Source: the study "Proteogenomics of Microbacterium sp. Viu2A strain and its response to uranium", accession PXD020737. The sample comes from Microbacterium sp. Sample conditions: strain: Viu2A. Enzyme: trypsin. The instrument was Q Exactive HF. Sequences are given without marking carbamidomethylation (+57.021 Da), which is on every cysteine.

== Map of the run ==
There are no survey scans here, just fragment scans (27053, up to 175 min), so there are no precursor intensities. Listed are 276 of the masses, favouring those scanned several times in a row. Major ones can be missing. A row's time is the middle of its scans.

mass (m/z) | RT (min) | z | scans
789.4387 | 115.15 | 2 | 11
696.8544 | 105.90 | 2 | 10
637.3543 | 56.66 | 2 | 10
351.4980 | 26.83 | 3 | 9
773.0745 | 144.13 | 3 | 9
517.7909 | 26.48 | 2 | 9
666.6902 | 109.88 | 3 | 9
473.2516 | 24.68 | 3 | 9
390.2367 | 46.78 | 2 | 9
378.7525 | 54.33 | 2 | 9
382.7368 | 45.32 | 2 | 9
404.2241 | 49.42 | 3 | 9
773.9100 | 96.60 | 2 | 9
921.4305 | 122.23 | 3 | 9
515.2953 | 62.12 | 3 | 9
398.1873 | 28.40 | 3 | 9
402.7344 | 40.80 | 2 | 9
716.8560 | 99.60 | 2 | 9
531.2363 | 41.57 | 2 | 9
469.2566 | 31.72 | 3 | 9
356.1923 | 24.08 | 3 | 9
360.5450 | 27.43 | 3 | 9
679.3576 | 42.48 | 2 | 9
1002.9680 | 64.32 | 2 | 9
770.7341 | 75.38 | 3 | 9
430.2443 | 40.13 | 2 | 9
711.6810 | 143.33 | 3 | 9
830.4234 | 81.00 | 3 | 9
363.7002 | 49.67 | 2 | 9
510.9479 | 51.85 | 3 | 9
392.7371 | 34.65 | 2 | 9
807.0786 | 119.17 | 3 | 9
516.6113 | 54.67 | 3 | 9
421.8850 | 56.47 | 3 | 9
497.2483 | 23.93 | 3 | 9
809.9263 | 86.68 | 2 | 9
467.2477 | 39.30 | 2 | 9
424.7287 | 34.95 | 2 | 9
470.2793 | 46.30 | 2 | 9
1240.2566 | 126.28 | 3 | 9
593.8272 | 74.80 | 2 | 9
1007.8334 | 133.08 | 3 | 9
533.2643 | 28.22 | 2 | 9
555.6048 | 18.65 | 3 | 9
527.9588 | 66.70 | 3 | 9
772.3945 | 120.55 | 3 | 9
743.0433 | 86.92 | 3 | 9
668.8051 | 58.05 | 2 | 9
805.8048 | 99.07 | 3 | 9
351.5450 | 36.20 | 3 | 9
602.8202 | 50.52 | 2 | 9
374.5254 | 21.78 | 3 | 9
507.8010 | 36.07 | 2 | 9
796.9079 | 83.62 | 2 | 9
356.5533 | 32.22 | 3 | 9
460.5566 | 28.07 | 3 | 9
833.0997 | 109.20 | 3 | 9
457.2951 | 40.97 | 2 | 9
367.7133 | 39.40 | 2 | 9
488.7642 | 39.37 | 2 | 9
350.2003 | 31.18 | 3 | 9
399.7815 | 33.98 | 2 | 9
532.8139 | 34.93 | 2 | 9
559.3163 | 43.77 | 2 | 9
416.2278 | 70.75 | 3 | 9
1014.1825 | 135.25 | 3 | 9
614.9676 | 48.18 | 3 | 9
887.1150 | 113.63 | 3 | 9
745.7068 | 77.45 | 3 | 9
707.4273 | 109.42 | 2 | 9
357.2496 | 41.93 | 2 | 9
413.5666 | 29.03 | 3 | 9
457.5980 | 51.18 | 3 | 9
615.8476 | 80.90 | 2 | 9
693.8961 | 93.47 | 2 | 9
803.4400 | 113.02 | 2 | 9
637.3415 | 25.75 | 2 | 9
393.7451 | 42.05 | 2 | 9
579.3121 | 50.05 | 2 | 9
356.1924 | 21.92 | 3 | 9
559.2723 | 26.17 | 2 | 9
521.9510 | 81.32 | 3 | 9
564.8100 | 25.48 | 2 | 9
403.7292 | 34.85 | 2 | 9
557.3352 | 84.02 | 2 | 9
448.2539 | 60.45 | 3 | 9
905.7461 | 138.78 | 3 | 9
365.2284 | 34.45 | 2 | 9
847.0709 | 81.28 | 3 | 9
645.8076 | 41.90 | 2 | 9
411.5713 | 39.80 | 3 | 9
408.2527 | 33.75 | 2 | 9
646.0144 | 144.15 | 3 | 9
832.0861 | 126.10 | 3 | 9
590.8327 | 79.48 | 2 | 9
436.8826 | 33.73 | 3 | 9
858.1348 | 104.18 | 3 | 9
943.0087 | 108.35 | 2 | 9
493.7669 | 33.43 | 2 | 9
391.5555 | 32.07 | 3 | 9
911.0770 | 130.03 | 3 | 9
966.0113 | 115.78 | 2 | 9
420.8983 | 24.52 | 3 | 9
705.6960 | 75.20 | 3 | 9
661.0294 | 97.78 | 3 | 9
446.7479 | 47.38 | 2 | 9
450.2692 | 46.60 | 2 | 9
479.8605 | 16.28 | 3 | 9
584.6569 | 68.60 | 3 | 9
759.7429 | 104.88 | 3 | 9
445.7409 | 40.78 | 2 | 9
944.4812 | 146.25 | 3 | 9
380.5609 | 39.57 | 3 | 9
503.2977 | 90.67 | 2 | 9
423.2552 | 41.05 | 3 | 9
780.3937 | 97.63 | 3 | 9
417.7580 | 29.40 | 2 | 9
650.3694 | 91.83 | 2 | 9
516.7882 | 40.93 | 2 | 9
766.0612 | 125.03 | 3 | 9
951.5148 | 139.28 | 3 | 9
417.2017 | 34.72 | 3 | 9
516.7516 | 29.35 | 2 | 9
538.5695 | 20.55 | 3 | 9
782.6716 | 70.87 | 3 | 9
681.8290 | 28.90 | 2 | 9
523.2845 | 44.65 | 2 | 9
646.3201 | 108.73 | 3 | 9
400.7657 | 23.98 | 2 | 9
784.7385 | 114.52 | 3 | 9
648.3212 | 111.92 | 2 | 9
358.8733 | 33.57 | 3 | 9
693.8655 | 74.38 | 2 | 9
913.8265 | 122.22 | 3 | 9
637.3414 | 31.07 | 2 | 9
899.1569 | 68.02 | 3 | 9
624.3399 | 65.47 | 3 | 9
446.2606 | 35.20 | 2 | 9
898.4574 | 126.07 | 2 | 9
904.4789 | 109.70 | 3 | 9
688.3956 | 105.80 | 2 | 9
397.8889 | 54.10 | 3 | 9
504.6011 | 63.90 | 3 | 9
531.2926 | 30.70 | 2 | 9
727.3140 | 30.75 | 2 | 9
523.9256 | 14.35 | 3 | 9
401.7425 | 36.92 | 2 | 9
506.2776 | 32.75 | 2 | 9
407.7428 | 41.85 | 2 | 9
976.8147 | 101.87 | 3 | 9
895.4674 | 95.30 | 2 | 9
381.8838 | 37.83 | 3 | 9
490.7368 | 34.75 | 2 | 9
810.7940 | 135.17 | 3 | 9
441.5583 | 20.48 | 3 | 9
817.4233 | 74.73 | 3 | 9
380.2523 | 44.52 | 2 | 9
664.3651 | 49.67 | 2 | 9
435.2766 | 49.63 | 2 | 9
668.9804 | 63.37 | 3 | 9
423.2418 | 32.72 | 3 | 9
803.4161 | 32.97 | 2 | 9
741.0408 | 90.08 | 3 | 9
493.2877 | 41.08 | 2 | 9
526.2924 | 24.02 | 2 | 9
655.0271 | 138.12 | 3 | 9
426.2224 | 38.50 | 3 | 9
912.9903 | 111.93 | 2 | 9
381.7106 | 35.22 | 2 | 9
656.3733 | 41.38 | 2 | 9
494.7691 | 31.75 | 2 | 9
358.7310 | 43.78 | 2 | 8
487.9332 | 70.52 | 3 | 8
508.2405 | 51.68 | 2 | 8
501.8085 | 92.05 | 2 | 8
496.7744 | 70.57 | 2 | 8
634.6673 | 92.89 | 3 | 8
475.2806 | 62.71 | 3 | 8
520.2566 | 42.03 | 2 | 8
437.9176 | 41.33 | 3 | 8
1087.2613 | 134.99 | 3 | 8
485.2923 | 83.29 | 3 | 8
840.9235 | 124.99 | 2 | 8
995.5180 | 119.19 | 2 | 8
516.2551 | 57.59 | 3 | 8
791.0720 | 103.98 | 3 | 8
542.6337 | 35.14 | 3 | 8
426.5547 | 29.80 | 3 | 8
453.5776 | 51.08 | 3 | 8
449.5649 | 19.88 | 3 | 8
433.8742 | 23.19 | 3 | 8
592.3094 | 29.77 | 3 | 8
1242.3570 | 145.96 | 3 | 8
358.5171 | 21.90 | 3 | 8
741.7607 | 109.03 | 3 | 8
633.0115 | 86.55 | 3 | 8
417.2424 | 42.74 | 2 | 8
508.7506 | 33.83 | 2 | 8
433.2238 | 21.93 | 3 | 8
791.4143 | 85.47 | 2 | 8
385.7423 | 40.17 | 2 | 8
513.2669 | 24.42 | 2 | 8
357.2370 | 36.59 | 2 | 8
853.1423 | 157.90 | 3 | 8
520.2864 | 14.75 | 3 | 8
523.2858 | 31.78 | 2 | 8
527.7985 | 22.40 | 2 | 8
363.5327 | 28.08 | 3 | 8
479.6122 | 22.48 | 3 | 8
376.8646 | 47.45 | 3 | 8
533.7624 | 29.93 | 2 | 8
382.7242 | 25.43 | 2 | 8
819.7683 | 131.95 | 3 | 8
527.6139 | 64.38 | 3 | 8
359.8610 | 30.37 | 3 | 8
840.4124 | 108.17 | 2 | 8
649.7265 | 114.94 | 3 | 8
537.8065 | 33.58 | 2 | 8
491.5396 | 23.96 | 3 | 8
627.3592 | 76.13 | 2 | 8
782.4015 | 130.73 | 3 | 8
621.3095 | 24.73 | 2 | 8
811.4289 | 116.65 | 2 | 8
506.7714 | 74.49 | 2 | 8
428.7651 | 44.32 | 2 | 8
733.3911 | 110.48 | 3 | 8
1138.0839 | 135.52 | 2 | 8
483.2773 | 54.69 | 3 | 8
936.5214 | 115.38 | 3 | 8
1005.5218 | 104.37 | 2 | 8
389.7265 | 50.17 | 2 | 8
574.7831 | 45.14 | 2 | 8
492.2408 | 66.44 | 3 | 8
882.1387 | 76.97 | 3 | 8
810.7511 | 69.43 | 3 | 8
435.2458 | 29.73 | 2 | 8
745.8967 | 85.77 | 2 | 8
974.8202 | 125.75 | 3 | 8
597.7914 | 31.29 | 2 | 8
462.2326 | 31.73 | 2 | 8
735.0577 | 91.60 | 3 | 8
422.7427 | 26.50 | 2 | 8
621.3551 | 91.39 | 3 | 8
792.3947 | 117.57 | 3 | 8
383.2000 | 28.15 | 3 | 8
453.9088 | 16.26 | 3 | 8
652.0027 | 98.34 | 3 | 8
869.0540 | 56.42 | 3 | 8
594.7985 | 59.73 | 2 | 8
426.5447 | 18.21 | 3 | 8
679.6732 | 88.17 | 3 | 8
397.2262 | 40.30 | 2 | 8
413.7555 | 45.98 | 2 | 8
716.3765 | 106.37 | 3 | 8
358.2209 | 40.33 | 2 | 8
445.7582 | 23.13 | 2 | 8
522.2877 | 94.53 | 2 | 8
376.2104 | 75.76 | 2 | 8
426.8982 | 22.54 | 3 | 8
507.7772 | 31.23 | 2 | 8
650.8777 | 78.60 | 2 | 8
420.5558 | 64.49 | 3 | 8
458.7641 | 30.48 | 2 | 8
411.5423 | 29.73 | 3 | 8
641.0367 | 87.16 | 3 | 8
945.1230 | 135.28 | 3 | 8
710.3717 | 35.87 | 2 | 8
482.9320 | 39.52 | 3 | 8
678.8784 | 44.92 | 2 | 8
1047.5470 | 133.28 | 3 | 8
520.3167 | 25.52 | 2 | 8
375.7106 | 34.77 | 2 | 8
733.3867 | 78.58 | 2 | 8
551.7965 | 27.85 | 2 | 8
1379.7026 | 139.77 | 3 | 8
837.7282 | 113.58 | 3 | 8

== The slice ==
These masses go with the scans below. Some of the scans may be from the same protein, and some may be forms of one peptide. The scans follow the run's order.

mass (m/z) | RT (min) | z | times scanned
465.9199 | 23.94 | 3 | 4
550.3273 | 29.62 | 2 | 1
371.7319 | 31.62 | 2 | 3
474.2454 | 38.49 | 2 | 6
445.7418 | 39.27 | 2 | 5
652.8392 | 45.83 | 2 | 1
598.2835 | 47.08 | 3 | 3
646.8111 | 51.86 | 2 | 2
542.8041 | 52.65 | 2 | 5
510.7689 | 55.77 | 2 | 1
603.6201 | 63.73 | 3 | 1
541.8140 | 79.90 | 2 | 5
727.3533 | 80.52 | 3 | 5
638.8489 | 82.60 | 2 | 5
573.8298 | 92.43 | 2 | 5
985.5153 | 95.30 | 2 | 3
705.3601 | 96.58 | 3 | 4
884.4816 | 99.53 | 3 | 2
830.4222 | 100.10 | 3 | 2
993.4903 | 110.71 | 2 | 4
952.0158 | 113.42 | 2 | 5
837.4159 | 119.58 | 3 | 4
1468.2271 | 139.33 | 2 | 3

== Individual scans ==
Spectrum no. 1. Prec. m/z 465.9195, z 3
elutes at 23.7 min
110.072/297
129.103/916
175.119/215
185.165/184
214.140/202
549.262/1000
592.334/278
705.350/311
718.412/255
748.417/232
Proposed peptide: RHIAGGVGVGESTR
Match probability: 90%
Peak identities: imm H at 110.072 | y1 at 175.119 | y5 at 549.262 | b6 at 592.334 | y7 at 705.350 | b8 at 748.417

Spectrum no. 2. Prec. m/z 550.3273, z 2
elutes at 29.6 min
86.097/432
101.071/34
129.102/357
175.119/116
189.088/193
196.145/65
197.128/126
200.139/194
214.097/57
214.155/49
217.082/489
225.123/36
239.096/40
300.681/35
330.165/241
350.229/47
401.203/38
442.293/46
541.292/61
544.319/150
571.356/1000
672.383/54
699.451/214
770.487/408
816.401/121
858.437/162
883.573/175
Proposed peptide: SEIAKPVLSR
Match probability: 99%
Peak identities: imm L/I at 86.097 | y1 at 175.119 | a2 at 189.088 | PV internal at 197.128 | AK internal at 200.139 | b2 at 217.082 | b3 at 330.165 | y6^2 at 350.229 | b4 at 401.203 | y8^2 at 442.293 | y5 at 571.356 | y6 at 699.451 | y7 at 770.487 | y8 at 883.573

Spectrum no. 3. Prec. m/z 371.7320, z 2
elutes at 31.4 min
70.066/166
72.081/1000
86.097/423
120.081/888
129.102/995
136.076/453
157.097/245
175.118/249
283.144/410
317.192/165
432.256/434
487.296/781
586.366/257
Proposed peptide: GVVGIAAR
Match probability: 99%
Peak identities: imm V at 72.081 | imm L/I at 86.097 | a2 at 129.102 | b2 at 157.097 | y1 at 175.118 | y3 at 317.192 | y5 at 487.296 | y6 at 586.366

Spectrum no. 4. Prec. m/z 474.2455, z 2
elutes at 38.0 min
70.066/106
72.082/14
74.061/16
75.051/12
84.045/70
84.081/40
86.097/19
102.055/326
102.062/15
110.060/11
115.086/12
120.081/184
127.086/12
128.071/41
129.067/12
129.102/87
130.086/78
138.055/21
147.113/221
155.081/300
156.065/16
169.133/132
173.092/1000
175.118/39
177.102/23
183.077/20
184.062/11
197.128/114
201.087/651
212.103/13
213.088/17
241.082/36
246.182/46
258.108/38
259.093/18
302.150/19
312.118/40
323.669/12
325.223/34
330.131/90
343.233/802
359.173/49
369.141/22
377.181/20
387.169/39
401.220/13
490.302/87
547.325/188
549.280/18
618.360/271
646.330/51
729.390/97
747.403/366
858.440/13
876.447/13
Proposed peptide: AEEAGFPVK
Match probability: 99%
Peak identities: imm P at 70.066 | imm V at 72.082 | imm E-H2O at 84.045 | imm K-NH3 at 84.081 | imm E at 102.055 | imm F at 120.081 | AG internal at 129.067 | y1-H2O at 129.102 | y1-NH3 at 130.086 | y1 at 147.113 | PV-CO internal at 169.133 | a2 at 173.092 | b2-H2O at 183.077 | PV internal at 197.128 | b2 at 201.087 | EE-H2O internal at 241.082 | y2 at 246.182 | EAG internal at 258.108 | EE internal at 259.093 | GFP internal at 302.150 | b3-H2O at 312.118 | y3-H2O at 325.223 | b3 at 330.131 | y3 at 343.233 | GFPV internal at 401.220 | y4 at 490.302 | y5 at 547.325 | y6 at 618.360 | y7-H2O at 729.390 | y7 at 747.403 | y8-H2O at 858.440 | y8 at 876.447

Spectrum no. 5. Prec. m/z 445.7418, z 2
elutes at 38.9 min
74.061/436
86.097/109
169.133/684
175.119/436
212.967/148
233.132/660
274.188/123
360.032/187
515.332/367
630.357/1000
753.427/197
Proposed peptide: M(ox)IDQLVR
Match probability: 98%
Peak identities: imm L/I at 86.097 | y1 at 175.119 | a2 at 233.132 | y2 at 274.188 | y4 at 515.332 | y5 at 630.357

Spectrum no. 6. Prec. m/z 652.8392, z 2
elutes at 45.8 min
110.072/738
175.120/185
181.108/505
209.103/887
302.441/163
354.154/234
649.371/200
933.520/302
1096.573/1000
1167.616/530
Proposed peptide: HAYANVPLYTR
Match probability: 99%
Peak identities: imm H at 110.072 | y1 at 175.120 | a2 at 181.108 | b2 at 209.103 | b3-H2O at 354.154 | y5 at 649.371 | y8 at 933.520 | y9 at 1096.573 | y10 at 1167.616

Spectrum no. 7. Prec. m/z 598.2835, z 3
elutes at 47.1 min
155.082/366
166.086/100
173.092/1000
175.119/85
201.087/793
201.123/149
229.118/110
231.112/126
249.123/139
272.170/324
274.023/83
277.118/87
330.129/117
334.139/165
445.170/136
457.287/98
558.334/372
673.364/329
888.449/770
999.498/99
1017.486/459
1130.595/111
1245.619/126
Proposed peptide: AEEFADLESQDTGKPR
Match probability: 99%
Peak identities: a2 at 173.092 | y1 at 175.119 | b2 at 201.087 | DL-CO internal at 201.123 | DL internal at 229.118 | EF-CO internal at 249.123 | y2 at 272.170 | EF internal at 277.118 | b3 at 330.129 | FAD internal at 334.139 | y4 at 457.287 | y5 at 558.334 | y6 at 673.364 | y8 at 888.449 | y9-H2O at 999.498 | y9 at 1017.486 | y10 at 1130.595 | y11 at 1245.619

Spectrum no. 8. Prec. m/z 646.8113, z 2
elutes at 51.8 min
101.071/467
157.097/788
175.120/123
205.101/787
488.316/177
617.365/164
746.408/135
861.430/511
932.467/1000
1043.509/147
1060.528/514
Proposed peptide: TMQADEESIIR
Match probability: 99%
Peak identities: imm Q at 101.071 | y1 at 175.120 | a2 at 205.101 | y4 at 488.316 | y5 at 617.365 | y6 at 746.408 | y7 at 861.430 | y8 at 932.467 | y9-NH3 at 1043.509 | y9 at 1060.528

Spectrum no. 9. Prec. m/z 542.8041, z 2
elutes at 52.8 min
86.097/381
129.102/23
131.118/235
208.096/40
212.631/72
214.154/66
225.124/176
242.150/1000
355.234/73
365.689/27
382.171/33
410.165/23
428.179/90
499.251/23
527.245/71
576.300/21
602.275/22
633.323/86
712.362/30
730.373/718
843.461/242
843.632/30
Proposed peptide: LQLPGSGEVGK
Match probability: 90%
Peak identities: imm L/I at 86.097 | y1-H2O at 129.102 | a2 at 214.154 | b2-NH3 at 225.124 | b2 at 242.150 | b3 at 355.234 | y8^2 at 365.689 | PGSGE internal at 428.179 | PGSGEV internal at 527.245 | y6 at 576.300 | y7 at 633.323 | y8-H2O at 712.362 | y8 at 730.373 | y9 at 843.461

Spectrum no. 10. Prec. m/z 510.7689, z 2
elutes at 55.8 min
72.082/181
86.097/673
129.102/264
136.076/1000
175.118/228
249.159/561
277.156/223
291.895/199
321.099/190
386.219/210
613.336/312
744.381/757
Proposed peptide: YLMLNPNR
Match probability: 99%
Peak identities: imm L/I at 86.097 | imm Y at 136.076 | y1 at 175.118 | a2 at 249.159 | b2 at 277.156 | y3 at 386.219 | y5 at 613.336 | y6 at 744.381

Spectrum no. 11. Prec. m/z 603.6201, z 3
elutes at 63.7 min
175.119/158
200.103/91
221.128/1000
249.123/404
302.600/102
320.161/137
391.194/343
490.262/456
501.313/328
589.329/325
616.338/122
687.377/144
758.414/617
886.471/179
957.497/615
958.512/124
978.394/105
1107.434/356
Proposed peptide: AGGFHYTEDELVVSER
Match probability: 90%
Peak identities: y1 at 175.119 | y3 at 391.194 | y4 at 490.262 | y5 at 589.329 | b9 at 978.394 | b10 at 1107.434

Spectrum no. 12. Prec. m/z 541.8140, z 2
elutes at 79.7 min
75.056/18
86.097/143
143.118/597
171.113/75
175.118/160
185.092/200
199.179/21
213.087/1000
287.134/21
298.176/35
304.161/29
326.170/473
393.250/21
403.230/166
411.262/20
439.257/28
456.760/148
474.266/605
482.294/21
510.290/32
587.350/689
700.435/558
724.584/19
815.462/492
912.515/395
Proposed peptide: GIPDIIAVER
Match probability: 99%
Peak identities: imm L/I at 86.097 | a2 at 143.118 | b2 at 171.113 | y1 at 175.118 | PD-CO internal at 185.092 | PD internal at 213.087 | y2-NH3 at 287.134 | y2 at 304.161 | IPD internal at 326.170 | y3 at 403.230 | IPDI internal at 439.257 | y8^2 at 456.760 | y4 at 474.266 | PDIIA internal at 510.290 | y5 at 587.350 | y6 at 700.435 | y7 at 815.462 | y8 at 912.515

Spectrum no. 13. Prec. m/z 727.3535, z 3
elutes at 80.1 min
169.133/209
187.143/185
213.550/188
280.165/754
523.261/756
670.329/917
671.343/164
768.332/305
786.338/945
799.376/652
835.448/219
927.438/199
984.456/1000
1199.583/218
Proposed peptide: THLM(ox)DATPVTLGQEFGGYAR
Match probability: 90%
Peak identities: y5 at 523.261 | y6 at 670.329 | b7-H2O at 768.332 | b7 at 786.338 | y7 at 799.376 | y8 at 927.438 | y9 at 984.456

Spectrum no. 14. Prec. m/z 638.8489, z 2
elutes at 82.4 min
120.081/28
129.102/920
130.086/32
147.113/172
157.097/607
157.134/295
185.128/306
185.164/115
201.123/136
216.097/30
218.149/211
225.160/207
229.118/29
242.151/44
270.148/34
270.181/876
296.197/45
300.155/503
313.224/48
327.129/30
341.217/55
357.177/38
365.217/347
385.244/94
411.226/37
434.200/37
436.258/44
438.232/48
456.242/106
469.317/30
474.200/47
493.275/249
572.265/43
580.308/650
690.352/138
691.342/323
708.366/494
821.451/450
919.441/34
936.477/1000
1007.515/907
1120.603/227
Proposed peptide: GVLADIQSGAFAK
Match probability: 99%
Peak identities: imm F at 120.081 | a2 at 129.102 | y1-NH3 at 130.086 | y1 at 147.113 | b2 at 157.097 | LA-CO internal at 157.134 | LA internal at 185.128 | y2-NH3 at 201.123 | QS internal at 216.097 | y2 at 218.149 | DI internal at 229.118 | IQ internal at 242.151 | b3 at 270.181 | LAD internal at 300.155 | a4 at 313.224 | b4 at 341.217 | DIQ internal at 357.177 | y3 at 365.217 | y8^2 at 411.226 | y4 at 436.258 | b5-H2O at 438.232 | b5 at 456.242 | y5 at 493.275 | y6 at 580.308 | y7-H2O at 690.352 | y7-NH3 at 691.342 | y7 at 708.366 | y8 at 821.451 | y9 at 936.477 | y10 at 1007.515 | y11 at 1120.603

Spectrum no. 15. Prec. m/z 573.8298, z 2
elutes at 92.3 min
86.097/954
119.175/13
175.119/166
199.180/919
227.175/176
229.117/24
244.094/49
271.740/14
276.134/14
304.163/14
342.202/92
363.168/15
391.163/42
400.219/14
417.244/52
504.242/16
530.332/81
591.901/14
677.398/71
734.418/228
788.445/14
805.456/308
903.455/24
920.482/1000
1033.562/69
Proposed peptide: LIDAGFILER
Match probability: 99%
Peak identities: imm L/I at 86.097 | y1 at 175.119 | a2 at 199.180 | b2 at 227.175 | ID internal at 229.117 | DAG internal at 244.094 | AGF internal at 276.134 | y2 at 304.163 | b3 at 342.202 | DAGF internal at 391.163 | y3-NH3 at 400.219 | y3 at 417.244 | y4 at 530.332 | y5 at 677.398 | y6 at 734.418 | y7 at 805.456 | y8-NH3 at 903.455 | y8 at 920.482 | y9 at 1033.562

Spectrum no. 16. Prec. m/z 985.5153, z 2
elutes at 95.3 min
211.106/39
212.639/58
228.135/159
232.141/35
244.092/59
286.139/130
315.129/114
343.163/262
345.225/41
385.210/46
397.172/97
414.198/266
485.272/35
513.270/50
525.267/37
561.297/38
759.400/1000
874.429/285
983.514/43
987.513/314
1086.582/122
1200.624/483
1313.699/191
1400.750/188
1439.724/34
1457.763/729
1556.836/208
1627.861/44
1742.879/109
Proposed peptide: VQDAVGSINVLDPTSELGR
Match probability: 99%
Peak identities: b2-NH3 at 211.106 | b2 at 228.135 | y2 at 232.141 | QD internal at 244.092 | DAV internal at 286.139 | QDA internal at 315.129 | b3 at 343.163 | y3 at 345.225 | b4-NH3 at 397.172 | b4 at 414.198 | a5 at 485.272 | b5 at 513.270 | y5 at 561.297 | y7 at 759.400 | y8 at 874.429 | b10 at 983.514 | y9 at 987.513 | y10 at 1086.582 | y11 at 1200.624 | y12 at 1313.699 | y13 at 1400.750 | y14 at 1457.763 | y15 at 1556.836 | y16 at 1627.861 | y17 at 1742.879

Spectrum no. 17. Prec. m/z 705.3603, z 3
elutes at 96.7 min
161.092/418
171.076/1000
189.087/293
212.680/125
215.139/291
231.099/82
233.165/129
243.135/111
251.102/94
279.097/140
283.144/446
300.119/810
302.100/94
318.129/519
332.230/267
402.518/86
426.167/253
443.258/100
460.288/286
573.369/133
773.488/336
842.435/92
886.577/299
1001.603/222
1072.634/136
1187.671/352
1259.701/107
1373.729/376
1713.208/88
Proposed peptide: STEIFYDADADLSLIQGKK
Match probability: 99%
Peak identities: a2 at 161.092 | b2-H2O at 171.076 | b2 at 189.087 | EI-CO internal at 215.139 | TE internal at 231.099 | EI internal at 243.135 | YD-CO internal at 251.102 | YD internal at 279.097 | b3-H2O at 300.119 | DAD internal at 302.100 | b3 at 318.129 | y3 at 332.230 | FYD internal at 426.167 | y4-NH3 at 443.258 | y4 at 460.288 | y5 at 573.369 | y7 at 773.488 | y15^2 at 842.435 | y8 at 886.577 | y9 at 1001.603 | y10 at 1072.634 | y11 at 1187.671 | y13 at 1373.729

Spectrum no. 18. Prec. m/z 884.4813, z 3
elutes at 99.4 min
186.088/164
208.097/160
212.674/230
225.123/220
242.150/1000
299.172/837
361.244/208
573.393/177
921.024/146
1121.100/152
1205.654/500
Proposed peptide: IQGLDGEVDLEIRPGVQSGDVLTIK
Match probability: 60%
Peak identities: QG internal at 186.088 | b2-NH3 at 225.123 | b2 at 242.150 | b3 at 299.172 | y3 at 361.244 | y5 at 573.393 | y23^2 at 1205.654

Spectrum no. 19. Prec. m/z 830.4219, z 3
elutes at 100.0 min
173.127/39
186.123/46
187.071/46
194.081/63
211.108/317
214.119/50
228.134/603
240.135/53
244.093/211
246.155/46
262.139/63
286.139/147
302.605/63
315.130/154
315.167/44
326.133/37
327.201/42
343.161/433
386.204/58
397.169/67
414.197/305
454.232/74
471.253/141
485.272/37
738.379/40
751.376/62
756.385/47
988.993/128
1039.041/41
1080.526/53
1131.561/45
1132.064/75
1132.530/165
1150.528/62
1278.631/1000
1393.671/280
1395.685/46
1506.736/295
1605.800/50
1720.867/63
Relative to scan 16, the neutral mass is about 519.23 Da heavier. Recurring here: that scan's b2, b3 and b4. Moved by the same mass: scan 16's y2 to 751.376 (y6 here), y5 to 1080.526 (y9 here), y7 to 1278.631 (y11 here), y8 to 1393.671 (y12 here), y9 to 1506.736 (y13 here).
Proposed peptide: VQDAVGSINVLDPTSELGRFEDK
Match probability: 99%
Peak identities: NV-CO internal at 186.123 | DA internal at 187.071 | b2-NH3 at 211.108 | NV internal at 214.119 | b2 at 228.134 | QD internal at 244.093 | y2 at 262.139 | DAV internal at 286.139 | QDA internal at 315.130 | a3 at 315.167 | b3-NH3 at 326.133 | INV internal at 327.201 | b3 at 343.161 | a4 at 386.204 | b4-NH3 at 397.169 | b4 at 414.197 | y6 at 751.376 | y18^2 at 988.993 | y9 at 1080.526 | y21^2 at 1131.561 | y21^2 M+1 at 1132.064 | y11 at 1278.631 | y12 at 1393.671 | y13 at 1506.736 | y14 at 1605.800 | b17-H2O at 1720.867

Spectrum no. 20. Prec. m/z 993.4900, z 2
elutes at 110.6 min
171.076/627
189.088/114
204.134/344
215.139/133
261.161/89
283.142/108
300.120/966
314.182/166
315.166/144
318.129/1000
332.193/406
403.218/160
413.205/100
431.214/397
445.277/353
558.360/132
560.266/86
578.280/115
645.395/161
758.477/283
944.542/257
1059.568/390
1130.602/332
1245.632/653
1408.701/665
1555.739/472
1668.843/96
Compared with scan 17, the neutral mass is about 128.09 Da lighter. The peaks in common include scan 17's b2 and b3. Shifted by that mass: that scan's y3 to 204.134 (y2 here), y4 to 332.193 (y3 here), y5 to 445.277 (y4 here), y7 to 645.395 (y6 here), y8 to 758.477 (y7 here).
Proposed peptide: STEIFYDADADLSLIQGK
Match probability: 99%
Peak identities: b2-H2O at 171.076 | b2 at 189.088 | y2 at 204.134 | IF internal at 261.161 | b3-H2O at 300.120 | y3-H2O at 314.182 | y3-NH3 at 315.166 | b3 at 318.129 | y3 at 332.193 | a4 at 403.218 | b4-H2O at 413.205 | b4 at 431.214 | y4 at 445.277 | y5 at 558.360 | b5-H2O at 560.266 | b5 at 578.280 | y6 at 645.395 | y7 at 758.477 | y9 at 944.542 | y10 at 1059.568 | y11 at 1130.602 | y12 at 1245.632 | y13 at 1408.701 | y15 at 1668.843

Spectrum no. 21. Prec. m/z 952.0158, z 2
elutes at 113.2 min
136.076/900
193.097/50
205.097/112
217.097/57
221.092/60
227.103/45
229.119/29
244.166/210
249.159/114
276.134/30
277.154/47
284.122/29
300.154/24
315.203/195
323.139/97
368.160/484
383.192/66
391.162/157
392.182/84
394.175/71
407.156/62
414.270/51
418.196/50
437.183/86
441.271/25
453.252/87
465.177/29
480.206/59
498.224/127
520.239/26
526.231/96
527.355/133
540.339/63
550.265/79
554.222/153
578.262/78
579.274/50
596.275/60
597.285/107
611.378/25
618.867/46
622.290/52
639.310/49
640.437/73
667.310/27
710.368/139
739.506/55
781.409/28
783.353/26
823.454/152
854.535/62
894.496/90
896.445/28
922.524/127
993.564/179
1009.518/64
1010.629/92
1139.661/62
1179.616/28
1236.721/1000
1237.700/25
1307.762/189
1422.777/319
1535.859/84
Proposed peptide: FGYIDAPEGVDVILVAPK
Match probability: 99%
Peak identities: imm Y at 136.076 | GY-CO internal at 193.097 | b2 at 205.097 | GY internal at 221.092 | PE internal at 227.103 | ID internal at 229.119 | y2 at 244.166 | YI-CO internal at 249.159 | YI internal at 277.154 | DAP internal at 284.122 | IDA internal at 300.154 | y3 at 315.203 | b3 at 368.160 | PEGV internal at 383.192 | YID internal at 392.182 | y4 at 414.270 | DVIL internal at 441.271 | y5 at 527.355 | b5-H2O at 578.262 | b5 at 596.275 | PEGVDV internal at 597.285 | y12^2 at 618.867 | a6 at 639.310 | y6 at 640.437 | b6 at 667.310 | y7 at 739.506 | y8 at 854.535 | y10 at 1010.629 | y11 at 1139.661 | y12 at 1236.721 | y13 at 1307.762 | y14 at 1422.777 | y15 at 1535.859

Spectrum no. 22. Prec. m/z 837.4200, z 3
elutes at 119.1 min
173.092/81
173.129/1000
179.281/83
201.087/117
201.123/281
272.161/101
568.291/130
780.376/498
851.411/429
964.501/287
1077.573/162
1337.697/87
Proposed peptide: TVAEATEWADVIM(ox)ILAPDQHQR
Match probability: 90%
Peak identities: AT internal at 173.092 | a2 at 173.129 | AE internal at 201.087 | b2 at 201.123 | b3 at 272.161 | y4 at 568.291 | y6 at 780.376 | y7 at 851.411 | y8 at 964.501 | y9 at 1077.573 | y11 at 1337.697

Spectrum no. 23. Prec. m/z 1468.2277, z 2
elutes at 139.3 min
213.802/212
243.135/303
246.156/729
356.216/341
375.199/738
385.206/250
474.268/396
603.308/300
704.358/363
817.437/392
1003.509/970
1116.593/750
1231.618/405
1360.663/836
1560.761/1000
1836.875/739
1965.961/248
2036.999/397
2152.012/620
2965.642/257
Proposed peptide: IELAASSLDAQFESLEDLGELTEVEAR
Match probability: 99%
Peak identities: b2 at 243.135 | y2 at 246.156 | b3 at 356.216 | y3 at 375.199 | ELAA internal at 385.206 | y4 at 474.268 | y5 at 603.308 | y6 at 704.358 | y7 at 817.437 | y9 at 1003.509 | y10 at 1116.593 | y11 at 1231.618 | y12 at 1360.663 | y14 at 1560.761 | y16 at 1836.875

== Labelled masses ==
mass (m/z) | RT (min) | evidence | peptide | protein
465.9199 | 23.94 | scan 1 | RHIAGGVGVGESTR | Homoserine dehydrogenase (A0AAD3ZZJ3)
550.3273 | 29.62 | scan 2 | SEIAKPVLSR | Uroporphyrinogen-III synthase (A0ACD4B4N8)
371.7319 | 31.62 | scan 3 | GVVGIAAR | DUF501 domain-containing protein (A0AAD3ZZR4)
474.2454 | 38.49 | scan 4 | AEEAGFPVK | ilvC
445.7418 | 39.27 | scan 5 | M(ox)IDQLVR | PspA/IM30 family protein (A0AAD3X4A0)
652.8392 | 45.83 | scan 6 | HAYANVPLYTR | Phenylacetate-coenzyme A ligase (A0A4Y4B3Q9)
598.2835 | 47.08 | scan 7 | AEEFADLESQDTGKPR | betB
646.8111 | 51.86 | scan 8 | TMQADEESIIR | Response regulator transcription factor (A0ACD4B3V8)
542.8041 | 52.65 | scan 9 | LQLPGSGEVGK | dnaJ
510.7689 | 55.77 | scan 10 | YLMLNPNR | Response regulator transcription factor (A0ACD4B3V8)
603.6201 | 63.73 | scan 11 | AGGFHYTEDELVVSER | cutC
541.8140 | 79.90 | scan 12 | GIPDIIAVER | ilvC
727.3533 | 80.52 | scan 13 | THLM(ox)DATPVTLGQEFGGYAR | fumC
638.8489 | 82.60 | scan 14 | GVLADIQSGAFAK | ilvC
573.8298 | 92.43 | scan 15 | LIDAGFILER | glnA
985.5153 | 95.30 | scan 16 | VQDAVGSINVLDPTSELGR | PspA/IM30 family protein (A0AAD3X4A0)
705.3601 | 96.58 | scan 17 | STEIFYDADADLSLIQGKK | ilvC
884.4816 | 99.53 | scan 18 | IQGLDGEVDLEIRPGVQSGDVLTIK (uncertain) | dnaJ, if the peptide is right
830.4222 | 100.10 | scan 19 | VQDAVGSINVLDPTSELGRFEDK | PspA/IM30 family protein (A0AAD3X4A0)
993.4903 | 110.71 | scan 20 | STEIFYDADADLSLIQGK | ilvC
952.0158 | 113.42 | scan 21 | FGYIDAPEGVDVILVAPK | ilvC
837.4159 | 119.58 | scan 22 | TVAEATEWADVIM(ox)ILAPDQHQR | ilvC
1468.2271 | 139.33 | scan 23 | IELAASSLDAQFESLEDLGELTEVEAR | PspA/IM30 family protein (A0AAD3X4A0)

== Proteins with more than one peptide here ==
- Scans 4, 12, 14, 17, 20, 21 and 22: 7 peptides of Ketol-acid reductoisomerase (ilvC, A0ACD4B1R5, Microbacterium maritypicum). These scans cover residues 2-20, 58-88, 115-132, 147-156 and 278-290 of its 342 residues.
- Scans 5, 16, 19 and 23: 4 peptides of PspA/IM30 family protein (F6W70_06225, A0AAD3X4A0, Microbacterium maritypicum). These scans cover residues 31-37, 169-191 and 203-229 of its 247 residues.
- Scans 8 and 10: 2 peptides of Response regulator transcription factor (NMQ05_13535, A0ACD4B3V8, Microbacterium maritypicum). These scans cover residues 122-132 and 164-171 of its 230 residues.